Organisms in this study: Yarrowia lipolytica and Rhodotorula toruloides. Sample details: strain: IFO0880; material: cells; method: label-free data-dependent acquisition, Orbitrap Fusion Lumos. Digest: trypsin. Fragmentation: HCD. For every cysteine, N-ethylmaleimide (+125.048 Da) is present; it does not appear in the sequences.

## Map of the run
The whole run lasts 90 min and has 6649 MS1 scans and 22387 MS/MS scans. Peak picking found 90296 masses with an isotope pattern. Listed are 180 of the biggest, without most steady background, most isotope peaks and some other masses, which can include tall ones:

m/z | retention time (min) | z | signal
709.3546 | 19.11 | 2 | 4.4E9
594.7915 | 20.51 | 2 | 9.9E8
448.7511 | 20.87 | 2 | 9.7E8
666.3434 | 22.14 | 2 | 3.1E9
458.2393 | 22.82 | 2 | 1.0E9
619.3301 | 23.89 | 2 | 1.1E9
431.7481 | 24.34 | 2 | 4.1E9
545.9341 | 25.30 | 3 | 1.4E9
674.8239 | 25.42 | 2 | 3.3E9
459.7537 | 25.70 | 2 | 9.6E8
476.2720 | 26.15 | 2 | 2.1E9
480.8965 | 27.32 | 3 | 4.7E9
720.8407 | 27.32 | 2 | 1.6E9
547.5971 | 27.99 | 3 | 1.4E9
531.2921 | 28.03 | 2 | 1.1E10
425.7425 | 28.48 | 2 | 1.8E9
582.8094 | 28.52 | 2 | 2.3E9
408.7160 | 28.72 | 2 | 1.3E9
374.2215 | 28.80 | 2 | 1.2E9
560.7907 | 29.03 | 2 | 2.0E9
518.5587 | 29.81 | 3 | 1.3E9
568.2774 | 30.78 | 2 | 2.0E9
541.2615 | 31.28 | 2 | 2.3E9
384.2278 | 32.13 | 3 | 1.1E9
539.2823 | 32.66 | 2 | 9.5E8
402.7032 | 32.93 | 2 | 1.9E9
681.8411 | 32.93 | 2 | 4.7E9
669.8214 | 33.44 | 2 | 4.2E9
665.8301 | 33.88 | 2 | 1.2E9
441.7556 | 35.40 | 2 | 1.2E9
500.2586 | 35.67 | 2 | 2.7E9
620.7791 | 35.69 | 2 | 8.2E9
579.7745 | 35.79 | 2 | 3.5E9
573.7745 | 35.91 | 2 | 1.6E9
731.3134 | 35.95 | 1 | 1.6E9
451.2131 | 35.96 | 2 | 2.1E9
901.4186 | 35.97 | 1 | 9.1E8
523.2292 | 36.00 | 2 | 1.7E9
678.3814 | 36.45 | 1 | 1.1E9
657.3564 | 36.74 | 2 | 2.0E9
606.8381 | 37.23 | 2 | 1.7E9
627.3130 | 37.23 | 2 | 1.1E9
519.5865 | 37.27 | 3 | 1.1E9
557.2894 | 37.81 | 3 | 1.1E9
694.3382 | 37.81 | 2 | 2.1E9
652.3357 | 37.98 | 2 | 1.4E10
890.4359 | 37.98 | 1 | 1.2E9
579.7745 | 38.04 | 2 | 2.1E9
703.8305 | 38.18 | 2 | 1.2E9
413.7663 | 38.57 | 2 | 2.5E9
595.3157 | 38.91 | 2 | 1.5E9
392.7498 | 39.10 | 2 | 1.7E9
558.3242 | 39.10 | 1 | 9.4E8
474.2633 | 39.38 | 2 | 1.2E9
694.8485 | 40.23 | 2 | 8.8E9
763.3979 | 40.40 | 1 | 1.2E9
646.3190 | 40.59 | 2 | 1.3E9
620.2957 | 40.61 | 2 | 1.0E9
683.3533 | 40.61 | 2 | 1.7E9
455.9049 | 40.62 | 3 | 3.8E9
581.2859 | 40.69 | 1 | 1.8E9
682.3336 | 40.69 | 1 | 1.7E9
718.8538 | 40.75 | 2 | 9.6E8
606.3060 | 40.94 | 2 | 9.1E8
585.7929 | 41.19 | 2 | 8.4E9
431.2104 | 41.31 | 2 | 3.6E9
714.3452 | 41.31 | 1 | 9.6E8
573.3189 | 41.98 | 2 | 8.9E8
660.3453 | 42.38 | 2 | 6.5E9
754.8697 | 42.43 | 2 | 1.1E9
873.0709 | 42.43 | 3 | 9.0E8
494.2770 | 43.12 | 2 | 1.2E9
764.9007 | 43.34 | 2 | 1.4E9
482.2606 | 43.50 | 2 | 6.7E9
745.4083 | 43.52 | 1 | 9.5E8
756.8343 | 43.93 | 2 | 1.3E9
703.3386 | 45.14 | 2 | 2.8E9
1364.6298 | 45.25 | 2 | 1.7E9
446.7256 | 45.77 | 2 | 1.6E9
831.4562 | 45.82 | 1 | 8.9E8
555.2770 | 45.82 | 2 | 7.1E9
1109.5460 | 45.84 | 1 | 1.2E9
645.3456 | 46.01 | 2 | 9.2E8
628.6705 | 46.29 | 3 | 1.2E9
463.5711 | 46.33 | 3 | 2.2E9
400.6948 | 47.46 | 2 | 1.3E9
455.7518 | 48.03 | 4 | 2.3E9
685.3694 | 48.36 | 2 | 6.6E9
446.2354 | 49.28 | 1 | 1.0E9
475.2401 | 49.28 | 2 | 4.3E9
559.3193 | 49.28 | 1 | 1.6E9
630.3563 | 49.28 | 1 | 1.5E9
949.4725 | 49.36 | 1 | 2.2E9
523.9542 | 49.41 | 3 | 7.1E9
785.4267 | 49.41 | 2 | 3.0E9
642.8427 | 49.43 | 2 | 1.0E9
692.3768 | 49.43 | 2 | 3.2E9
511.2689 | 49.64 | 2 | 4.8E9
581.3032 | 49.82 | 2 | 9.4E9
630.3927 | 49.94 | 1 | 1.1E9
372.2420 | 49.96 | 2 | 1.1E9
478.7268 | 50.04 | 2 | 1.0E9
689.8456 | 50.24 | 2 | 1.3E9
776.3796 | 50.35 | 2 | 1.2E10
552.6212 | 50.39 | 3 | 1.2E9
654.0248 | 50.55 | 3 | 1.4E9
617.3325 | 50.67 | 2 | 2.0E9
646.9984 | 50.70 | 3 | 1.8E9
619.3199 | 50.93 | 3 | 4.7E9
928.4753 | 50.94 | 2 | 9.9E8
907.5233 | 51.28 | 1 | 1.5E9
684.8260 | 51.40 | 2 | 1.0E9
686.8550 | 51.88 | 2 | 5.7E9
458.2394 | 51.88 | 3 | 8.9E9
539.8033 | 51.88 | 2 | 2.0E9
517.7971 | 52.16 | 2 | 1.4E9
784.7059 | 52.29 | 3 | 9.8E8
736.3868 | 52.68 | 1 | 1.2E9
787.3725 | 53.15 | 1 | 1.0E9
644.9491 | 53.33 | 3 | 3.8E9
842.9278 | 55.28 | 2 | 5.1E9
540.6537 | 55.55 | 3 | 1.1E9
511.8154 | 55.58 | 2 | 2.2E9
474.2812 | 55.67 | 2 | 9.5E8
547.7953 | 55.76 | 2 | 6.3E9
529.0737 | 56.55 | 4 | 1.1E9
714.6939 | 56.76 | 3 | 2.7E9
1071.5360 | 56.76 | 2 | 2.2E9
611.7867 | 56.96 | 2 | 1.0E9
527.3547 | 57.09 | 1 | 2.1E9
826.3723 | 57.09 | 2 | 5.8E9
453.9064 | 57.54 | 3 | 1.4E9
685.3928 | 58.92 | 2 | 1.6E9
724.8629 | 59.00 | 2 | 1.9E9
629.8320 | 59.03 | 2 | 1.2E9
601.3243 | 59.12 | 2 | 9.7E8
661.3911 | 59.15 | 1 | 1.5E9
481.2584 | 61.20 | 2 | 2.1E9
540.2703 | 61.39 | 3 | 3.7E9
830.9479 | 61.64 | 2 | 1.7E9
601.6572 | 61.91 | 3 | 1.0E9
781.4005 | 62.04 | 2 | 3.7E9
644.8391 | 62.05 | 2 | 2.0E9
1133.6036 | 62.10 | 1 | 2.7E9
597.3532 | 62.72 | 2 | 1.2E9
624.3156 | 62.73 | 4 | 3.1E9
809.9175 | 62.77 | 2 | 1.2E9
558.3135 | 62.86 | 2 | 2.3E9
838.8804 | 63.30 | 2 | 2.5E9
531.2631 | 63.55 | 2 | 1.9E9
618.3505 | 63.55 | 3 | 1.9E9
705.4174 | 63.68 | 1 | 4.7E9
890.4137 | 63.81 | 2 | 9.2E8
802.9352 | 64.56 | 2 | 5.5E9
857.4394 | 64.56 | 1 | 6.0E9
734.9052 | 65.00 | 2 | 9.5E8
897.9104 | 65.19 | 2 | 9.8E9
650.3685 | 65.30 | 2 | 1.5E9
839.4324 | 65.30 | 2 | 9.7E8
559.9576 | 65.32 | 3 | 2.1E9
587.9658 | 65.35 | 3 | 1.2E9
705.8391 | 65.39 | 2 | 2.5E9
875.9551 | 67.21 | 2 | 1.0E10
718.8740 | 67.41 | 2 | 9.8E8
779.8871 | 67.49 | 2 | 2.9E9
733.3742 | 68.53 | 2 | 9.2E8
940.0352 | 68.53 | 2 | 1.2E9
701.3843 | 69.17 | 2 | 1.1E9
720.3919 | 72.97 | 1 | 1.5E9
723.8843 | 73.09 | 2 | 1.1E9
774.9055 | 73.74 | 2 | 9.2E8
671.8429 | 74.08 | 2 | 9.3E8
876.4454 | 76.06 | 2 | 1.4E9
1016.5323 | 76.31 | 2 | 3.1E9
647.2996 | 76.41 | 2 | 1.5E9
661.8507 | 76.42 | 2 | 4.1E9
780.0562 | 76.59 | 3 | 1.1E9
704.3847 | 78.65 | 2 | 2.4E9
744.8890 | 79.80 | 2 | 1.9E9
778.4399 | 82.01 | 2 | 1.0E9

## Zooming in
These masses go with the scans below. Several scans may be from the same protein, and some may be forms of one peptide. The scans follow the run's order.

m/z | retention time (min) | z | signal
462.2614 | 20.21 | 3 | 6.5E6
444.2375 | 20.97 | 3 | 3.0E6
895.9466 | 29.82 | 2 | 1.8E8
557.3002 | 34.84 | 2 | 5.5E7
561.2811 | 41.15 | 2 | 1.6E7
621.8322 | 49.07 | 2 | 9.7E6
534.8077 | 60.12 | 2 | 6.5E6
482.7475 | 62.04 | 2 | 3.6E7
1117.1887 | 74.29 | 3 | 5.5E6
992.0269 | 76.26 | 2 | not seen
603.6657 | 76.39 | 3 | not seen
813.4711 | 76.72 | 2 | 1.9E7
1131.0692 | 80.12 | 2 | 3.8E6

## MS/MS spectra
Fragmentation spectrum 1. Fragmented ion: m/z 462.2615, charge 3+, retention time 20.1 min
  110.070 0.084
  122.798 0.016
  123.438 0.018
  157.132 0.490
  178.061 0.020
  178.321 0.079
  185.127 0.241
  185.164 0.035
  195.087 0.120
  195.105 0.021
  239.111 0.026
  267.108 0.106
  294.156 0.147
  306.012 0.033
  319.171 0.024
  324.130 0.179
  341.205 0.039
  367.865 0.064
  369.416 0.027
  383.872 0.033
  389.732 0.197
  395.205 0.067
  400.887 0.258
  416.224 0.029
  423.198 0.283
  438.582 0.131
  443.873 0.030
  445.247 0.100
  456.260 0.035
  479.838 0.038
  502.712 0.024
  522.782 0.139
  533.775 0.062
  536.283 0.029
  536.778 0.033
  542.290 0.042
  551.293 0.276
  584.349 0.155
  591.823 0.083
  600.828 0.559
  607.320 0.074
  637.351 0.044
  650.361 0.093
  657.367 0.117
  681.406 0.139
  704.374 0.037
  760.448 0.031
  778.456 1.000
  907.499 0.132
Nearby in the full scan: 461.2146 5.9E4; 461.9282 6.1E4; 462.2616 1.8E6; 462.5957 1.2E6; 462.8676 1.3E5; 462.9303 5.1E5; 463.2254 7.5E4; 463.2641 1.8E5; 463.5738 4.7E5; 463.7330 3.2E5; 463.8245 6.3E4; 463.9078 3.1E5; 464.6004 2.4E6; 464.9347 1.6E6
Putative peptide: ALVGHEPPPRPSK (confidence 0.99)
Source protein: Large ribosomal subunit protein mL44 (FGENESH: predicted gene_4.149, A0A0K3CD55)
Ion assignments:
- 778.456: y7
- 600.828: y11++
- 157.132: a2
- 423.198: int. VGHE
- 551.293: y10++
- 400.887: y11+++
- 185.127: b2
- 389.732: y7++
- 324.130: int. GHE
- 584.349: y5
- 294.156: int. VGH
- 522.782: y9++
- 681.406: y6
- 907.499: y8
- 438.582: y12+++
- 195.087: int. GH
- 657.367: y12++
- 267.108: int. HE
- 445.247: y8-H2O++
- 110.070: H immonium
- 591.823: y11-H2O++
- 607.320: b6
- 367.865: y10+++
- 542.290: y10-H2O++
- 341.205: y6++
- 704.374: b7
- 456.260: precursor-H2O+++
- 760.448: y7-H2O
- 239.111: int. HE-CO

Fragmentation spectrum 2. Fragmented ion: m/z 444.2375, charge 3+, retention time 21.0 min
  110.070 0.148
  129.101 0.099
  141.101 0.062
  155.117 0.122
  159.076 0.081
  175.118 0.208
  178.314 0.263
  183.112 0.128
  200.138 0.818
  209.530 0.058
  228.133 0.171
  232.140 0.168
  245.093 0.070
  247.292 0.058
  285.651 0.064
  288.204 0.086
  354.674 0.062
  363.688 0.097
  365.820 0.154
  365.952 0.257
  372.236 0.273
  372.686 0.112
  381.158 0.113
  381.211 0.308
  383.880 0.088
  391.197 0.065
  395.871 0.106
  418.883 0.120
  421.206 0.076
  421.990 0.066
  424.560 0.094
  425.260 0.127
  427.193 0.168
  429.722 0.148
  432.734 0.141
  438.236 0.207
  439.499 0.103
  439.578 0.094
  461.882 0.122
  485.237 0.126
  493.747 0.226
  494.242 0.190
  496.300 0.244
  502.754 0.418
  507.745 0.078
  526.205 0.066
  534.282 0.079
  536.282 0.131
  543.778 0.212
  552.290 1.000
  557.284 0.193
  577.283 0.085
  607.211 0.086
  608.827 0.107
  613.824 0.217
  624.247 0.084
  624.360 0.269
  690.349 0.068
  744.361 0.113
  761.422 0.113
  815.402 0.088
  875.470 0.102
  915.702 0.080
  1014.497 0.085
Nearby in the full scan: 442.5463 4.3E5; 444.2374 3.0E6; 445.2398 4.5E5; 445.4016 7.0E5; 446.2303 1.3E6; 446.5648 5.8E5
Putative peptide: NLVENHQAHLR (confidence 0.99)
Source protein: Acyltransferase (AAT19DRAFT_13369, A0A2T0AEC2)
Ion assignments:
- 552.290: y9++
- 200.138: a2
- 502.754: y8++
- 381.211: y6++
- 624.360: y5
- 496.300: y4
- 493.747: y8-H2O++
- 543.778: y9-NH3++
- 175.118: y1
- 438.236: y7++
- 494.242: y8-NH3++
- 228.133: b2
- 429.722: y7-NH3++
- 110.070: H immonium
- 425.260: y3
- 761.422: y6
- 608.827: y10++
- 875.470: y7
- 288.204: y2

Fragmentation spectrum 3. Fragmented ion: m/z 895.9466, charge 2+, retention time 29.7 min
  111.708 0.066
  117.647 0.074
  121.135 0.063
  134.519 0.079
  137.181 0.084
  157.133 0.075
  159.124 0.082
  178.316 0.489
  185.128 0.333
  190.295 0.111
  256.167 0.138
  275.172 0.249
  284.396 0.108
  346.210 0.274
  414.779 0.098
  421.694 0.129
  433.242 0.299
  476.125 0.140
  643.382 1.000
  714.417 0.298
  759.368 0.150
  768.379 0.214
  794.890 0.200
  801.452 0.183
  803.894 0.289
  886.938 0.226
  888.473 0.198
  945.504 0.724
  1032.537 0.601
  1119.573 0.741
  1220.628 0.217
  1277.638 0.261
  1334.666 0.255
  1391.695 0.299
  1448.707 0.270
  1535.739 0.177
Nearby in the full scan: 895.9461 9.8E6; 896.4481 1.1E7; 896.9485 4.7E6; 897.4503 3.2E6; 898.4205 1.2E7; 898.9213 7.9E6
Putative peptide: LAASGGGGTSSGSSAPLSAGAK (confidence 0.99)
Source protein: Signal recognition particle receptor subunit beta (FGENESH: predicted gene_7.404, A0A0K3CGR3)
Ion assignments:
- 643.382: y7
- 1119.573: y13
- 945.504: y11
- 1032.537: y12
- 185.128: b2
- 1391.695: y17
- 433.242: y5
- 714.417: y8
- 803.894: y20++
- 346.210: y4
- 1448.707: y18
- 1277.638: y15
- 1334.666: y16
- 275.172: y3
- 886.938: precursor-H2O++
- 1220.628: y14
- 768.379: y19++
- 794.890: y20-H2O++
- 888.473: y10
- 801.452: y9
- 1535.739: y19
- 759.368: b10
- 256.167: b3
- 157.133: a2

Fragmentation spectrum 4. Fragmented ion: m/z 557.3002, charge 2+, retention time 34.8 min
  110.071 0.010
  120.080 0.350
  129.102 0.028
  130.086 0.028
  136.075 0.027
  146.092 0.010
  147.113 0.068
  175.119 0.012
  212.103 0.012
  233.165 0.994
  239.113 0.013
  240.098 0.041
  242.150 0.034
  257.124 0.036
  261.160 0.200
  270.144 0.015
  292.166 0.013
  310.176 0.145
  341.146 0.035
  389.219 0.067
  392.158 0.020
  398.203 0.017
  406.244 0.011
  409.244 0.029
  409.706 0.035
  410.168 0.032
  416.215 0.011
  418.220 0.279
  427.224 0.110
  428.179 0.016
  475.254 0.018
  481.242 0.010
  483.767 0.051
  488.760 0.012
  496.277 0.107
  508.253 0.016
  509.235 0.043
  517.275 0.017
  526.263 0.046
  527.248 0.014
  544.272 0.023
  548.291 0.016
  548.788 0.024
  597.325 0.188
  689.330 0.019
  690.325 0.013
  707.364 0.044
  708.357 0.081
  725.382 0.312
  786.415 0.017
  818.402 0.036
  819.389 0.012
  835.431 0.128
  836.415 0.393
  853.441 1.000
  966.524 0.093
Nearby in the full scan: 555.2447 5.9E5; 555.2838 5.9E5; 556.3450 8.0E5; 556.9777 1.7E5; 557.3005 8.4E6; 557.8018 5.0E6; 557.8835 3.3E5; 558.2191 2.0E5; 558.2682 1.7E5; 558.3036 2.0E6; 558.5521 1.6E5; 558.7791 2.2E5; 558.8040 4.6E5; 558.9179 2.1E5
Putative peptide: FIQQTSVYK (confidence 0.99)
Source protein: NADH:ubiquinone oxidoreductase 30kDa subunit domain-containing protein (AAT19DRAFT_11702, A0A2S9ZWC2)
Ion assignments:
- 853.441: y7
- 233.165: a2
- 836.415: y7-NH3
- 120.080: F immonium
- 725.382: y6
- 418.220: y7-H2O++
- 261.160: b2
- 597.325: y5
- 310.176: y2
- 835.431: y7-H2O
- 427.224: y7++
- 496.277: y4
- 966.524: y8
- 708.357: y6-NH3
- 147.113: y1
- 389.219: b3
- 483.767: y8++
- 257.124: int. QQ
- 242.150: int. IQ
- 409.244: y3
- 129.102: y1-H2O
- 130.086: y1-NH3
- 136.075: Y immonium
- 548.788: precursor-NH3++
- 475.254: y8-NH3++
- 786.415: b7-H2O
- 517.275: b4
- 548.291: precursor-H2O++
- 292.166: y2-H2O
- 416.215: int. QTSV

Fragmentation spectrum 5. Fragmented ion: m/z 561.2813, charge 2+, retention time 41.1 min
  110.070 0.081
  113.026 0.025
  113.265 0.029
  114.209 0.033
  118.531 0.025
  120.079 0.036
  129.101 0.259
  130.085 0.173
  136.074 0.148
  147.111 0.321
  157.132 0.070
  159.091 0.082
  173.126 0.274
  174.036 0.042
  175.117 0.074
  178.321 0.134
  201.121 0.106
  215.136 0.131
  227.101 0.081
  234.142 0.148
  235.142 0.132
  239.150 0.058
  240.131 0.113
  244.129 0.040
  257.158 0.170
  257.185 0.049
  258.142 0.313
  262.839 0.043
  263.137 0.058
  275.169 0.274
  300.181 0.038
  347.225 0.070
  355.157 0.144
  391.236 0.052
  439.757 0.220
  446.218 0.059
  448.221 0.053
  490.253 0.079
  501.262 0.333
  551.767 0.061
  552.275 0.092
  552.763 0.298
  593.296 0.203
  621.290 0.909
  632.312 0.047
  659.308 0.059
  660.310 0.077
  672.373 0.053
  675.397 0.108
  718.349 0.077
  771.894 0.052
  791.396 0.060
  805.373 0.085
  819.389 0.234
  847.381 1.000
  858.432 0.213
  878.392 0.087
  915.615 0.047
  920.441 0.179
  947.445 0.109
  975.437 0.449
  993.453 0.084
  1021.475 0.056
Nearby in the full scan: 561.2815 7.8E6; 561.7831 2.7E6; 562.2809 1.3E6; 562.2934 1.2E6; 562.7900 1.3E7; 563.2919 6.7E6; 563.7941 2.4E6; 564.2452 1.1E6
Putative peptide: RFWMPEQK (confidence 0.98)
Source protein: BY PROTMAP: gi|472585715|gb|EMS23266.1| zinc finger, C2H2-type transcription factor [Rhodosporidium toruloides NP11] gi|647400597|emb|CDR46214.1| RHTO0S12e01662g1_1 [Rhodosporidium toruloides] (FGENESH: predicted gene_14.217, A0A0K3CU97)
Ion assignments:
- 847.381: b6
- 621.290: b4
- 975.437: b7
- 501.262: y4
- 147.111: y1
- 258.142: y2-NH3
- 552.763: precursor-NH3++
- 275.169: y2
- 129.101: y1-H2O
- 819.389: a6
- 593.296: a4
- 130.085: y1-NH3
- 257.158: y2-H2O
- 355.157: int. PEQ
- 947.445: y7-H2O
- 552.275: precursor-H2O++
- 159.091: W immonium
- 227.101: int. PE
- 490.253: b3
- 718.349: b5
- 632.312: y5
- 120.079: F immonium

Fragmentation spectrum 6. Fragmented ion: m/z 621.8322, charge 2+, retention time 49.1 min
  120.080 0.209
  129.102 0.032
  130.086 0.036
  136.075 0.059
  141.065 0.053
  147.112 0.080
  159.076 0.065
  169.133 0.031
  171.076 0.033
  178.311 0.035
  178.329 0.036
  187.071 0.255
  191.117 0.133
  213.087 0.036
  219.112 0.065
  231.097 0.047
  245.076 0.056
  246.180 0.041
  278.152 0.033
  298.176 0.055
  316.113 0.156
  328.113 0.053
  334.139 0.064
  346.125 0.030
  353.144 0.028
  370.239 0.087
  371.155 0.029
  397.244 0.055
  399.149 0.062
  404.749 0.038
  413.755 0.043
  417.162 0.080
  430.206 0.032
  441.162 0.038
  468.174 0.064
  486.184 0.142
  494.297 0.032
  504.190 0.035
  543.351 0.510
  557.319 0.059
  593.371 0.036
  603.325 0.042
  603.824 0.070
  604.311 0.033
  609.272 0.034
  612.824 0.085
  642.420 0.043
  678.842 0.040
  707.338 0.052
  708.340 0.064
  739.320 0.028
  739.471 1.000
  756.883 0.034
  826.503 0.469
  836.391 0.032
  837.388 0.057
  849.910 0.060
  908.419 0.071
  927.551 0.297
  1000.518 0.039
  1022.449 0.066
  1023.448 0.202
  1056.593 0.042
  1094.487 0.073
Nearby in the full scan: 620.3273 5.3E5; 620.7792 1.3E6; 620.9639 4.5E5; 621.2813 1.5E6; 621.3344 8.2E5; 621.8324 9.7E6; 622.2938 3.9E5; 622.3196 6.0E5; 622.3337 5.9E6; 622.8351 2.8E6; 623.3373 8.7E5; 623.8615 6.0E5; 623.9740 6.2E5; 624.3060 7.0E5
Putative peptide: ADETSPVPSIVK (confidence 0.99)
Source protein: NADH:ubiquinone oxidoreductase 30kDa subunit domain-containing protein (AAT19DRAFT_11702, A0A2S9ZWC2)
Ion assignments:
- 739.471: y7
- 543.351: y5
- 826.503: y8
- 927.551: y9
- 187.071: b2
- 316.113: b3
- 486.184: b5-H2O
- 370.239: y7++
- 612.824: precursor-H2O++
- 147.112: y1
- 417.162: b4
- 159.076: a2
- 399.149: b4-H2O
- 245.076: int. DE
- 397.244: int. VPSI
- 298.176: int. PSI
- 328.113: int. DET-H2O
- 231.097: int. ET
- 642.420: y6
- 413.755: y8++
- 1056.593: y10
- 246.180: y2
- 404.749: y8-H2O++
- 213.087: int. ET-H2O
- 130.086: y1-NH3
- 504.190: b5
- 494.297: int. PVPSI
- 129.102: y1-H2O
- 346.125: int. DET

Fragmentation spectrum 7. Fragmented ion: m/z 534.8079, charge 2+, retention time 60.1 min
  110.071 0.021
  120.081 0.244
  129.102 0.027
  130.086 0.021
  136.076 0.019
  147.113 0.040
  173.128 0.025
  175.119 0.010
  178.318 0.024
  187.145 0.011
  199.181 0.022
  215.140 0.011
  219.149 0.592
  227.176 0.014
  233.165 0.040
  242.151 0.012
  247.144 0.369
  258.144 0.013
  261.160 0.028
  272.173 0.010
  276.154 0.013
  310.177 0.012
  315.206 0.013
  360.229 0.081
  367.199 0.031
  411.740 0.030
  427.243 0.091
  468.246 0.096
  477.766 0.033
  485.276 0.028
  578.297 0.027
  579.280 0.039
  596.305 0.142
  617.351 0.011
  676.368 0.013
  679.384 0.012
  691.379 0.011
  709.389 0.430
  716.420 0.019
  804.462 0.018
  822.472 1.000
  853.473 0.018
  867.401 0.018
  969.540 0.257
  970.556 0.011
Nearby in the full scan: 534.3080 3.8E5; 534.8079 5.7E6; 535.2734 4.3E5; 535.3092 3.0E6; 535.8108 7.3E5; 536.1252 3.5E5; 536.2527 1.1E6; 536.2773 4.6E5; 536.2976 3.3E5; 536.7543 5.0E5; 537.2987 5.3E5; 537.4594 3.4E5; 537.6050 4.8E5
Putative peptide: VFLLQTGYK (confidence 0.99)
Source protein: BY PROTMAP: gi|472588021|gb|EMS25517.1| NAD dependent oxidoreductase [Rhodosporidium toruloides NP11] gi|647401475|emb|CDR47738.1| RHTO0S15e01354g1_1 [Rhodosporidium toruloides] (FGENESH: predicted gene_7.478, A0A0K3CHW3)
Ion assignments:
- 822.472: y7
- 219.149: a2
- 709.389: y6
- 247.144: b2
- 969.540: y8
- 120.081: F immonium
- 596.305: y5
- 468.246: y4
- 360.229: b3
- 233.165: int. FL-CO
- 147.113: y1
- 579.280: y5-NH3
- 367.199: y3
- 411.740: y7++
- 261.160: int. FL
- 485.276: y8++
- 578.297: y5-H2O
- 129.102: y1-H2O
- 199.181: int. LL-CO
- 130.086: y1-NH3
- 136.076: Y immonium
- 804.462: y7-H2O
- 227.176: int. LL
- 310.177: y2
- 242.151: int. LQ
- 691.379: y6-H2O

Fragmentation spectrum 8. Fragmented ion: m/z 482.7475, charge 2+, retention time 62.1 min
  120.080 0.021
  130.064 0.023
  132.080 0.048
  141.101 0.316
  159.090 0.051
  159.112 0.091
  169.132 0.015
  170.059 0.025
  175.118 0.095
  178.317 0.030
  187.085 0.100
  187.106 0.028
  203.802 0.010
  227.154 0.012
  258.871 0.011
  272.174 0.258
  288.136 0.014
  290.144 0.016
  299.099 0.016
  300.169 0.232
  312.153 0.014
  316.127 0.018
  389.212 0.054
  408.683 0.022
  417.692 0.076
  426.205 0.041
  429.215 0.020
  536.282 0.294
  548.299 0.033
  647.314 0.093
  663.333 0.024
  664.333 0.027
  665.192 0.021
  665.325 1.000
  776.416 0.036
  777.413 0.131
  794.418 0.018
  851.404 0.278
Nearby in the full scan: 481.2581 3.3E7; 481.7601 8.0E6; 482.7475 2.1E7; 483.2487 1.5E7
Putative peptide: LWEFVDR (confidence 0.99)
Source protein: Acyltransferase (AAT19DRAFT_13369, A0A2T0AEC2)
Ion assignments:
- 665.325: y5
- 536.282: y4
- 851.404: y6
- 272.174: a2
- 300.169: b2
- 175.118: y1
- 647.314: y5-H2O
- 417.692: y6-NH3++
- 389.212: y3
- 159.090: W immonium
- 426.205: y6++
- 120.080: F immonium
- 429.215: b3
- 316.127: int. WE
- 290.144: y2
- 288.136: int. WE-CO

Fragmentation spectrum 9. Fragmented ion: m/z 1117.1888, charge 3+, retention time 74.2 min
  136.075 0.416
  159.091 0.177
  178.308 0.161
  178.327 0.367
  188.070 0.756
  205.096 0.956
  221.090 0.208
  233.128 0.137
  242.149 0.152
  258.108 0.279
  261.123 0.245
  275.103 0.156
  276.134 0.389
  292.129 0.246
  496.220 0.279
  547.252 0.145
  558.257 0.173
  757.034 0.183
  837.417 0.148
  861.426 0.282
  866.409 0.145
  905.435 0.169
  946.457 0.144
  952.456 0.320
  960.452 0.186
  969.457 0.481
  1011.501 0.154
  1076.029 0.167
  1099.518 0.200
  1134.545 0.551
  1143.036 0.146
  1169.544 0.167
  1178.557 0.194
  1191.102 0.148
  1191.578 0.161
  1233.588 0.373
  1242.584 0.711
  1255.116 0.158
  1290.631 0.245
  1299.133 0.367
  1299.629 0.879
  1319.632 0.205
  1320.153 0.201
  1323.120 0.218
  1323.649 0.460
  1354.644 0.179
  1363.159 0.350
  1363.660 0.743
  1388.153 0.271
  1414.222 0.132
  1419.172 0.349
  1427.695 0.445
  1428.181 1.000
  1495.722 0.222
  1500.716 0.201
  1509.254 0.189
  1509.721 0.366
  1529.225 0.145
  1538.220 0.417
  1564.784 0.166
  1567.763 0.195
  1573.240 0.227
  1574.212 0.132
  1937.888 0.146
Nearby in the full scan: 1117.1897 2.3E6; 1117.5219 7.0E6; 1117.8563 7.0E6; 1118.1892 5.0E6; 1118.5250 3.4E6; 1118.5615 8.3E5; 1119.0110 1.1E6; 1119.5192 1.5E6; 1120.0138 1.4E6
Putative peptide: ESPYVEPAGRNPVEHFQPYSAQLQEYGAW (confidence 0.90)
Source protein: NADH:ubiquinone oxidoreductase 30kDa subunit domain-containing protein (AAT19DRAFT_11702, A0A2S9ZWC2)
Ion assignments:
- 1428.181: y25-H2O++
- 205.096: y1
- 1299.629: b23++ 13C
- 1363.660: b24++ 13C
- 1242.584: b22++
- 969.457: b17++
- 1427.695: b25++
- 136.075: Y immonium
- 276.134: y2
- 1233.588: b22-H2O++
- 1299.133: b23++
- 1509.721: y26-H2O++
- 1363.159: b24++
- 1419.172: b25-NH3++
- 496.220: y4
- 258.108: int. QE
- 292.129: int. YGA
- 261.123: int. PY
- 1290.631: b23-NH3++
- 1573.240: b28++
- 1323.120: y23++
- 221.090: int. YG
- 1500.716: b26-NH3++
- 1099.518: b19++
- 1178.557: b21++
- 960.452: b17-H2O++
- 1354.644: b24-NH3++
- 159.091: W immonium
- 558.257: b5-H2O
- 905.435: b16++
- 1169.544: b21-H2O++
- 242.149: int. QL
- 1937.888: b17
- 1143.036: b20++
- 547.252: int. PYSAQ
- 866.409: y7
- 1529.225: b27-NH3++
- 233.128: int. PY-CO

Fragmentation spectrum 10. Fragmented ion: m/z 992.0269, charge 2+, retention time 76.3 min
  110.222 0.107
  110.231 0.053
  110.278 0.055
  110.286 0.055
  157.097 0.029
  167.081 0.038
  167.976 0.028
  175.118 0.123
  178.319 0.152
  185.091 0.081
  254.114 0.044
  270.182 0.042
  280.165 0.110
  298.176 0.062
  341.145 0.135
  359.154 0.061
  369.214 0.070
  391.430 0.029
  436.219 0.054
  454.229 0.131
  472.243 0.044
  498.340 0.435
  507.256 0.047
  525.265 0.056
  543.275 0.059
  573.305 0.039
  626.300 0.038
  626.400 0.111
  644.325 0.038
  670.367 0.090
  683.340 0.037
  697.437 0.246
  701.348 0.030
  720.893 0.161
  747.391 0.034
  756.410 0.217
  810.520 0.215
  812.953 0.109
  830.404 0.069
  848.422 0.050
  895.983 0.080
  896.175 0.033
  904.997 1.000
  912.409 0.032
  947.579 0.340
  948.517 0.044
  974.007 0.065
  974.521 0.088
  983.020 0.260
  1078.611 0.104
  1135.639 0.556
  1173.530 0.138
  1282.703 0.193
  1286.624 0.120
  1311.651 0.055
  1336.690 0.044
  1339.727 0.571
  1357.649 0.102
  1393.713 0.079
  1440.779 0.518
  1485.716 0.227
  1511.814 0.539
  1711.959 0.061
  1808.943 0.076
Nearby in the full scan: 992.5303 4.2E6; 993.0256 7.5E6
Putative peptide: SSPSIATGFGMHLAQPLLR (confidence 0.99)
Source protein: Proteasome subunit beta (FGENESH: predicted gene_2.331, A0A0K3CDR9)
Ion assignments:
- 904.997: y17++
- 1339.727: y12
- 1135.639: y10
- 1511.814: y14
- 1440.779: y13
- 498.340: y4
- 947.579: y8
- 983.020: precursor-H2O++
- 697.437: y6
- 1485.716: b15
- 756.410: y14++
- 810.520: y7
- 1282.703: y11
- 720.893: y13++
- 1173.530: b12
- 341.145: b4-H2O
- 454.229: b5-H2O
- 175.118: y1
- 1286.624: b13
- 626.400: y5
- 280.165: int. PSI-H2O
- 812.953: y15++
- 1078.611: y9
- 1357.649: b14
- 670.367: y12++
- 185.091: int. SP
- 1808.943: b18
- 369.214: int. PSIA
- 830.404: b9-H2O
- 298.176: int. PSI
- 1711.959: y16
- 359.154: b4
- 543.275: b6
- 525.265: b6-H2O
- 848.422: b9
- 472.243: b5
- 948.517: y18++
- 254.114: b3-H2O
- 167.081: int. SP-H2O
- 644.325: b7
- 683.340: b8-H2O
- 701.348: b8
- 157.097: int. SP-CO

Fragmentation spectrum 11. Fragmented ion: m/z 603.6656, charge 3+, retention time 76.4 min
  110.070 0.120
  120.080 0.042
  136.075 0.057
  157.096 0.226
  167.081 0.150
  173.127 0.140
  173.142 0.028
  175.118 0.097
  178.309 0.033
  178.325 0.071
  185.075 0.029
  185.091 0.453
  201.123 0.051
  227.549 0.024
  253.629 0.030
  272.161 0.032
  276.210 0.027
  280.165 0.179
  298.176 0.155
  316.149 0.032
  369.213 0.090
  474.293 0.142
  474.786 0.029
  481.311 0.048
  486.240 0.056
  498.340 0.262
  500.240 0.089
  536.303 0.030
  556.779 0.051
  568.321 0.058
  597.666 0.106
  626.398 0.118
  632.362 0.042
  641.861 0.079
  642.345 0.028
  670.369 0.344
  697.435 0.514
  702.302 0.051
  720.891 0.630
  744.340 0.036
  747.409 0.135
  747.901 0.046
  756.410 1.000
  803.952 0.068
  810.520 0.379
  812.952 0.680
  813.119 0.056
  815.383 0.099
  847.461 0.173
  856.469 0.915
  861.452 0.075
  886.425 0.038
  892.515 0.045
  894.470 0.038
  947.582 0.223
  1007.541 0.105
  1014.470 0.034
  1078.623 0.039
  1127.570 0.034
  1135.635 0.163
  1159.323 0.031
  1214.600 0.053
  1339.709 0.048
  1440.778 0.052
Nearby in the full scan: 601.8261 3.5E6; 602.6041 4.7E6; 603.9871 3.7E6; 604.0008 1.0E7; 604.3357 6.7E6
Against scan 10, this peptide measures about 174.06 Da lighter. Recurring here: that scan's y8, y9, y10, y12++, y13, y13++, y14++ and y15++. Shifted by that mass: that scan's b4 to 185.091 (b2 here), b5 to 298.176 (b3 here), b6 to 369.213 (b4 here).
Putative peptide: PSIATGFGMHLAQPLLR (confidence 0.99)
Source protein: Proteasome subunit beta (FGENESH: predicted gene_2.331, A0A0K3CDR9)
Ion assignments:
- 756.410: y14++
- 856.469: y16++
- 812.952: y15++
- 720.891: y13++
- 697.435: y6
- 185.091: b2
- 810.520: y7
- 670.369: y12++
- 498.340: y4
- 157.096: a2
- 947.582: y8
- 280.165: b3-H2O
- 847.461: y16-H2O++
- 1135.635: y10
- 298.176: b3
- 167.081: b2-H2O
- 474.293: y8++
- 173.127: int. SI-CO
- 747.409: y14-H2O++
- 110.070: H immonium
- 626.398: y5
- 597.666: precursor-H2O+++
- 175.118: y1
- 369.213: b4
- 500.240: b10++
- 641.861: y11++
- 803.952: y15-H2O++
- 568.321: y10++
- 1440.778: y13
- 201.123: int. SI
- 556.779: b11++
- 481.311: y4-NH3
- 747.901: y14-NH3++
- 120.080: F immonium
- 1078.623: y9
- 272.161: int. SIA

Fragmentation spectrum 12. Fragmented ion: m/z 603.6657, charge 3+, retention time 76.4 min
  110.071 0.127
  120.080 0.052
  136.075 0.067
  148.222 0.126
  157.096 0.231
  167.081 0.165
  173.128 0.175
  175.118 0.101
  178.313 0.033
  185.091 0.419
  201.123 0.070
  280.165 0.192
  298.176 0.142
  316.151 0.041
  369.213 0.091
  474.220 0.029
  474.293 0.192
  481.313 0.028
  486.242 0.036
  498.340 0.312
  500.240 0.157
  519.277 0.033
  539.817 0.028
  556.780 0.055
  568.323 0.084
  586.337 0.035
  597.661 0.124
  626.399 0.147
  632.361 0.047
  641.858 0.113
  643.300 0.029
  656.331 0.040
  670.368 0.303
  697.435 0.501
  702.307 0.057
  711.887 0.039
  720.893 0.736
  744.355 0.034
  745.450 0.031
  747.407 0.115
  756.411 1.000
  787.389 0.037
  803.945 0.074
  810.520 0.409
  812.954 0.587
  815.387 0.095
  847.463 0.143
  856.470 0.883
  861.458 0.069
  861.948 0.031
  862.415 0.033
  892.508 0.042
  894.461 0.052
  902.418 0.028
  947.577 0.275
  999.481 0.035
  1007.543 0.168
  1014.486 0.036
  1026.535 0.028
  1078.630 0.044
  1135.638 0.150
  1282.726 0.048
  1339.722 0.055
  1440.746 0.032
The same precursor as scan 11 and at about the same time. The peaks in common include that scan's y10, y10++, y11++, y12++, y13++, y14++, y15++ and y16++.
Putative peptide: PSIATGFGMHLAQPLLR (confidence 0.99)
Source protein: Proteasome subunit beta (FGENESH: predicted gene_2.331, A0A0K3CDR9)
Ion assignments:
- 756.411: y14++
- 856.470: y16++
- 720.893: y13++
- 812.954: y15++
- 697.435: y6
- 185.091: b2
- 810.520: y7
- 498.340: y4
- 670.368: y12++
- 947.577: y8
- 157.096: a2
- 280.165: b3-H2O
- 474.293: y8++
- 173.128: int. SI-CO
- 167.081: b2-H2O
- 500.240: b10++
- 1135.638: y10
- 626.399: y5
- 847.463: y16-H2O++
- 298.176: b3
- 110.071: H immonium
- 597.661: precursor-H2O+++
- 747.407: y14-H2O++
- 641.858: y11++
- 175.118: y1
- 369.213: b4
- 568.323: y10++
- 803.945: y15-H2O++
- 201.123: int. SI
- 1339.722: y12
- 556.780: b11++
- 120.080: F immonium
- 1078.630: y9
- 656.331: b13++
- 711.887: y13-H2O++
- 999.481: b10
- 862.415: b9
- 481.313: y4-NH3
- 539.817: y9++

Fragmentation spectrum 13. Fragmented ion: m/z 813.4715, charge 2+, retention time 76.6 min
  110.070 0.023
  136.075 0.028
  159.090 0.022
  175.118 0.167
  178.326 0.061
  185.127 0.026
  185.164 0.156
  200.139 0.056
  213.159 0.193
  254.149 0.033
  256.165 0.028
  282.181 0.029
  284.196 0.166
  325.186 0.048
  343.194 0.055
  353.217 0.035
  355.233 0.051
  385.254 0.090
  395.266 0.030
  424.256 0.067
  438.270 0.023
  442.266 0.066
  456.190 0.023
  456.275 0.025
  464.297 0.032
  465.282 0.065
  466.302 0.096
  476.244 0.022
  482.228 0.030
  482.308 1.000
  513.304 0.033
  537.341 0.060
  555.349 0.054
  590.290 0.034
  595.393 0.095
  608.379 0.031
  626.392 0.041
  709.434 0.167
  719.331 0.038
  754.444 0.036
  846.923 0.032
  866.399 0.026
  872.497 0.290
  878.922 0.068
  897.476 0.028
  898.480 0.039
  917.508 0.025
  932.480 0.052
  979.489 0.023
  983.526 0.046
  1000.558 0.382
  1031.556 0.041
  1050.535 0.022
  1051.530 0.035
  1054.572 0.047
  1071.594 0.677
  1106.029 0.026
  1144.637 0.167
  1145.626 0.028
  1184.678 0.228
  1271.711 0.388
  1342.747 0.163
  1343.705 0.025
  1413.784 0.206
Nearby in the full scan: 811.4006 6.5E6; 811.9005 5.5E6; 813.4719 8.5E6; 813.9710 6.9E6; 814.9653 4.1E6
Putative peptide: VLAASLAQYNLPPLR (confidence 0.99)
Source protein: Large ribosomal subunit protein mL44 (FGENESH: predicted gene_4.149, A0A0K3CD55)
Ion assignments:
- 482.308: y4
- 1071.594: y9
- 1271.711: y11
- 1000.558: y8
- 872.497: y7
- 1184.678: y10
- 1413.784: y13
- 213.159: b2
- 175.118: y1
- 709.434: y6
- 1144.637: b11
- 284.196: b3
- 1342.747: y12
- 185.164: a2
- 595.393: y5
- 385.254: y3
- 424.256: b5-H2O
- 442.266: b5
- 465.282: y4-NH3
- 537.341: b6-H2O
- 343.194: int. LAAS
- 555.349: b6
- 355.233: b4
- 325.186: int. NLP
- 1054.572: y9-NH3
- 983.526: y8-NH3
- 626.392: b7
- 1031.556: b10
- 754.444: b8
- 464.297: y4-H2O
- 608.379: b7-H2O
- 136.075: Y immonium
- 256.165: int. LAA
- 185.127: int. LA
- 917.508: b9

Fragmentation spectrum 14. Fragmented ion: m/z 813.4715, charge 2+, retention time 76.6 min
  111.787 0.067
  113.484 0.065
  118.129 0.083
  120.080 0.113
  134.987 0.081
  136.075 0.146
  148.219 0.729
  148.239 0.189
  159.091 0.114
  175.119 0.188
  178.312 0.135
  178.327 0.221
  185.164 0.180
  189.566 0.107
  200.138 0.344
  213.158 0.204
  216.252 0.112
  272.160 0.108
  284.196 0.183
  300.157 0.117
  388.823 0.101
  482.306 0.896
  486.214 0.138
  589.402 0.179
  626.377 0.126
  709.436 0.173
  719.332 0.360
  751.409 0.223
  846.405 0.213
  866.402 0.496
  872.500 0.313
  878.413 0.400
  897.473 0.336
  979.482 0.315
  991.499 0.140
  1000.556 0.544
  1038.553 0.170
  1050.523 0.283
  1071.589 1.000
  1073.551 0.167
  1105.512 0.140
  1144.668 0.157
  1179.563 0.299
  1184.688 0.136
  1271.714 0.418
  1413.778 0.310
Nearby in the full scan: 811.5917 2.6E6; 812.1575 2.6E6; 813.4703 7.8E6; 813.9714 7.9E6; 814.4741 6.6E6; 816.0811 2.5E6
The same precursor as scan 13 and at about the same time. Recurring here: scan 13's y4, y6, y7, y8, y9, y10, y11 and y13.
Putative peptide: VLAASLAQYNLPPLR (confidence 0.99)
Source protein: Large ribosomal subunit protein mL44 (FGENESH: predicted gene_4.149, A0A0K3CD55)
Ion assignments:
- 1071.589: y9
- 482.306: y4
- 1000.556: y8
- 1271.714: y11
- 872.500: y7
- 1413.778: y13
- 213.158: b2
- 175.119: y1
- 284.196: b3
- 185.164: a2
- 709.436: y6
- 136.075: Y immonium
- 1184.688: y10
- 626.377: b7
- 272.160: int. ASL

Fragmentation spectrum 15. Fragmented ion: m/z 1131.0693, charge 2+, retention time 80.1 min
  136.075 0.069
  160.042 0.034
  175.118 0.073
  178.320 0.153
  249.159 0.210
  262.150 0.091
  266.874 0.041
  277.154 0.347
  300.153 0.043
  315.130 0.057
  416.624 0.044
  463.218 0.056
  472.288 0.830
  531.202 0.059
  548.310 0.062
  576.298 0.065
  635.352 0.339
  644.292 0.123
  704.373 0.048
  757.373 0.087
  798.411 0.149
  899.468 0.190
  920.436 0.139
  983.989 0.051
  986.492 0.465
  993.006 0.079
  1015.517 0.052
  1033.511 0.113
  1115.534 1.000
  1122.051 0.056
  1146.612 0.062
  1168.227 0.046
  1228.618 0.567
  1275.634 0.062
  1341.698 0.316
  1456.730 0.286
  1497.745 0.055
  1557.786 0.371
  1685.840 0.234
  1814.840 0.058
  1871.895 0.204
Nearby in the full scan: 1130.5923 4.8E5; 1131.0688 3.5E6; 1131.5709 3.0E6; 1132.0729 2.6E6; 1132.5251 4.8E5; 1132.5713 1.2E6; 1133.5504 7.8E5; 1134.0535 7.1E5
Putative peptide: YLIGEQTDLIESTYYPISR (confidence 0.99)
Source protein: Acyltransferase (AAT19DRAFT_13369, A0A2T0AEC2)
Ion assignments:
- 1115.534: y9
- 472.288: y4
- 1228.618: y10
- 986.492: y8
- 1557.786: y13
- 277.154: b2
- 635.352: y5
- 1341.698: y11
- 1456.730: y12
- 1685.840: y14
- 249.159: a2
- 1871.895: y16
- 899.468: y7
- 798.411: y6
- 920.436: b8
- 1033.511: b9
- 262.150: y2
- 993.006: y17++
- 175.118: y1
- 136.075: Y immonium
- 576.298: b5
- 1146.612: b10
- 1275.634: b11
- 548.310: a5
- 315.130: int. GEQ
- 1122.051: precursor-H2O++
- 1015.517: b9-H2O
- 983.989: y17-H2O++
- 704.373: b6
- 300.153: int. IGE

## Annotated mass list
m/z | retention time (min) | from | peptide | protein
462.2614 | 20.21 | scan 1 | ALVGHEPPPRPSK | Large ribosomal subunit protein mL44 (A0A0K3CD55)
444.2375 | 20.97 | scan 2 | NLVENHQAHLR | Acyltransferase (A0A2T0AEC2)
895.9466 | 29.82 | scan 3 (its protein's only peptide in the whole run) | LAASGGGGTSSGSSAPLSAGAK | Signal recognition particle receptor subunit beta (A0A0K3CGR3) (rests on one peptide)
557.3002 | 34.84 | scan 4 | FIQQTSVYK | NADH:ubiquinone oxidoreductase 30kDa subunit domain-containing protein (A0A2S9ZWC2)
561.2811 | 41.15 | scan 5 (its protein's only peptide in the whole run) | RFWMPEQK | BY PROTMAP: gi|472585715|gb|EMS23266.1| zinc finger, C2H2-type transcription factor [Rhodosporidium toruloides NP11] gi|647400597|emb|CDR46214.1| RHTO0S12e01662g1_1 [Rhodosporidium toruloides] (A0A0K3CU97) (rests on one peptide)
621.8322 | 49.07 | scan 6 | ADETSPVPSIVK | NADH:ubiquinone oxidoreductase 30kDa subunit domain-containing protein (A0A2S9ZWC2)
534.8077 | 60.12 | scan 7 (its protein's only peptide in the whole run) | VFLLQTGYK | BY PROTMAP: gi|472588021|gb|EMS25517.1| NAD dependent oxidoreductase [Rhodosporidium toruloides NP11] gi|647401475|emb|CDR47738.1| RHTO0S15e01354g1_1 [Rhodosporidium toruloides] (A0A0K3CHW3) (rests on one peptide)
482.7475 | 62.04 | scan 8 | LWEFVDR | Acyltransferase (A0A2T0AEC2)
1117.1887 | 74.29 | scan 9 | ESPYVEPAGRNPVEHFQPYSAQLQEYGAW | NADH:ubiquinone oxidoreductase 30kDa subunit domain-containing protein (A0A2S9ZWC2)
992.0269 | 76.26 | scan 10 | SSPSIATGFGMHLAQPLLR | Proteasome subunit beta (A0A0K3CDR9)
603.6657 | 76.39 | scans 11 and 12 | PSIATGFGMHLAQPLLR | Proteasome subunit beta (A0A0K3CDR9)
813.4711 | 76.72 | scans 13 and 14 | VLAASLAQYNLPPLR | Large ribosomal subunit protein mL44 (A0A0K3CD55)
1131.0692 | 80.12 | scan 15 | YLIGEQTDLIESTYYPISR | Acyltransferase (A0A2T0AEC2)

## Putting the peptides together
- Scans 1, 13 and 14: 2 peptides of Large ribosomal subunit protein mL44 (FGENESH: predicted gene_4.149, A0A0K3CD55). These scans cover residues 283-295 and 410-424 of its 510 residues.
- Scans 2, 8 and 15: 3 peptides of Acyltransferase (AAT19DRAFT_13369, A0A2T0AEC2). These scans cover residues 79-89, 523-541 and 788-794 of its 850 residues.
- Scans 4, 6 and 9: 3 peptides of NADH:ubiquinone oxidoreductase 30kDa subunit domain-containing protein (AAT19DRAFT_11702, A0A2S9ZWC2). These scans cover residues 50-78, 86-94 and 160-171 of its 289 residues.
- Scans 10, 11 and 12: 2 peptides of Proteasome subunit beta (FGENESH: predicted gene_2.331, A0A0K3CDR9). These scans cover residues 178-196 of its 275 residues.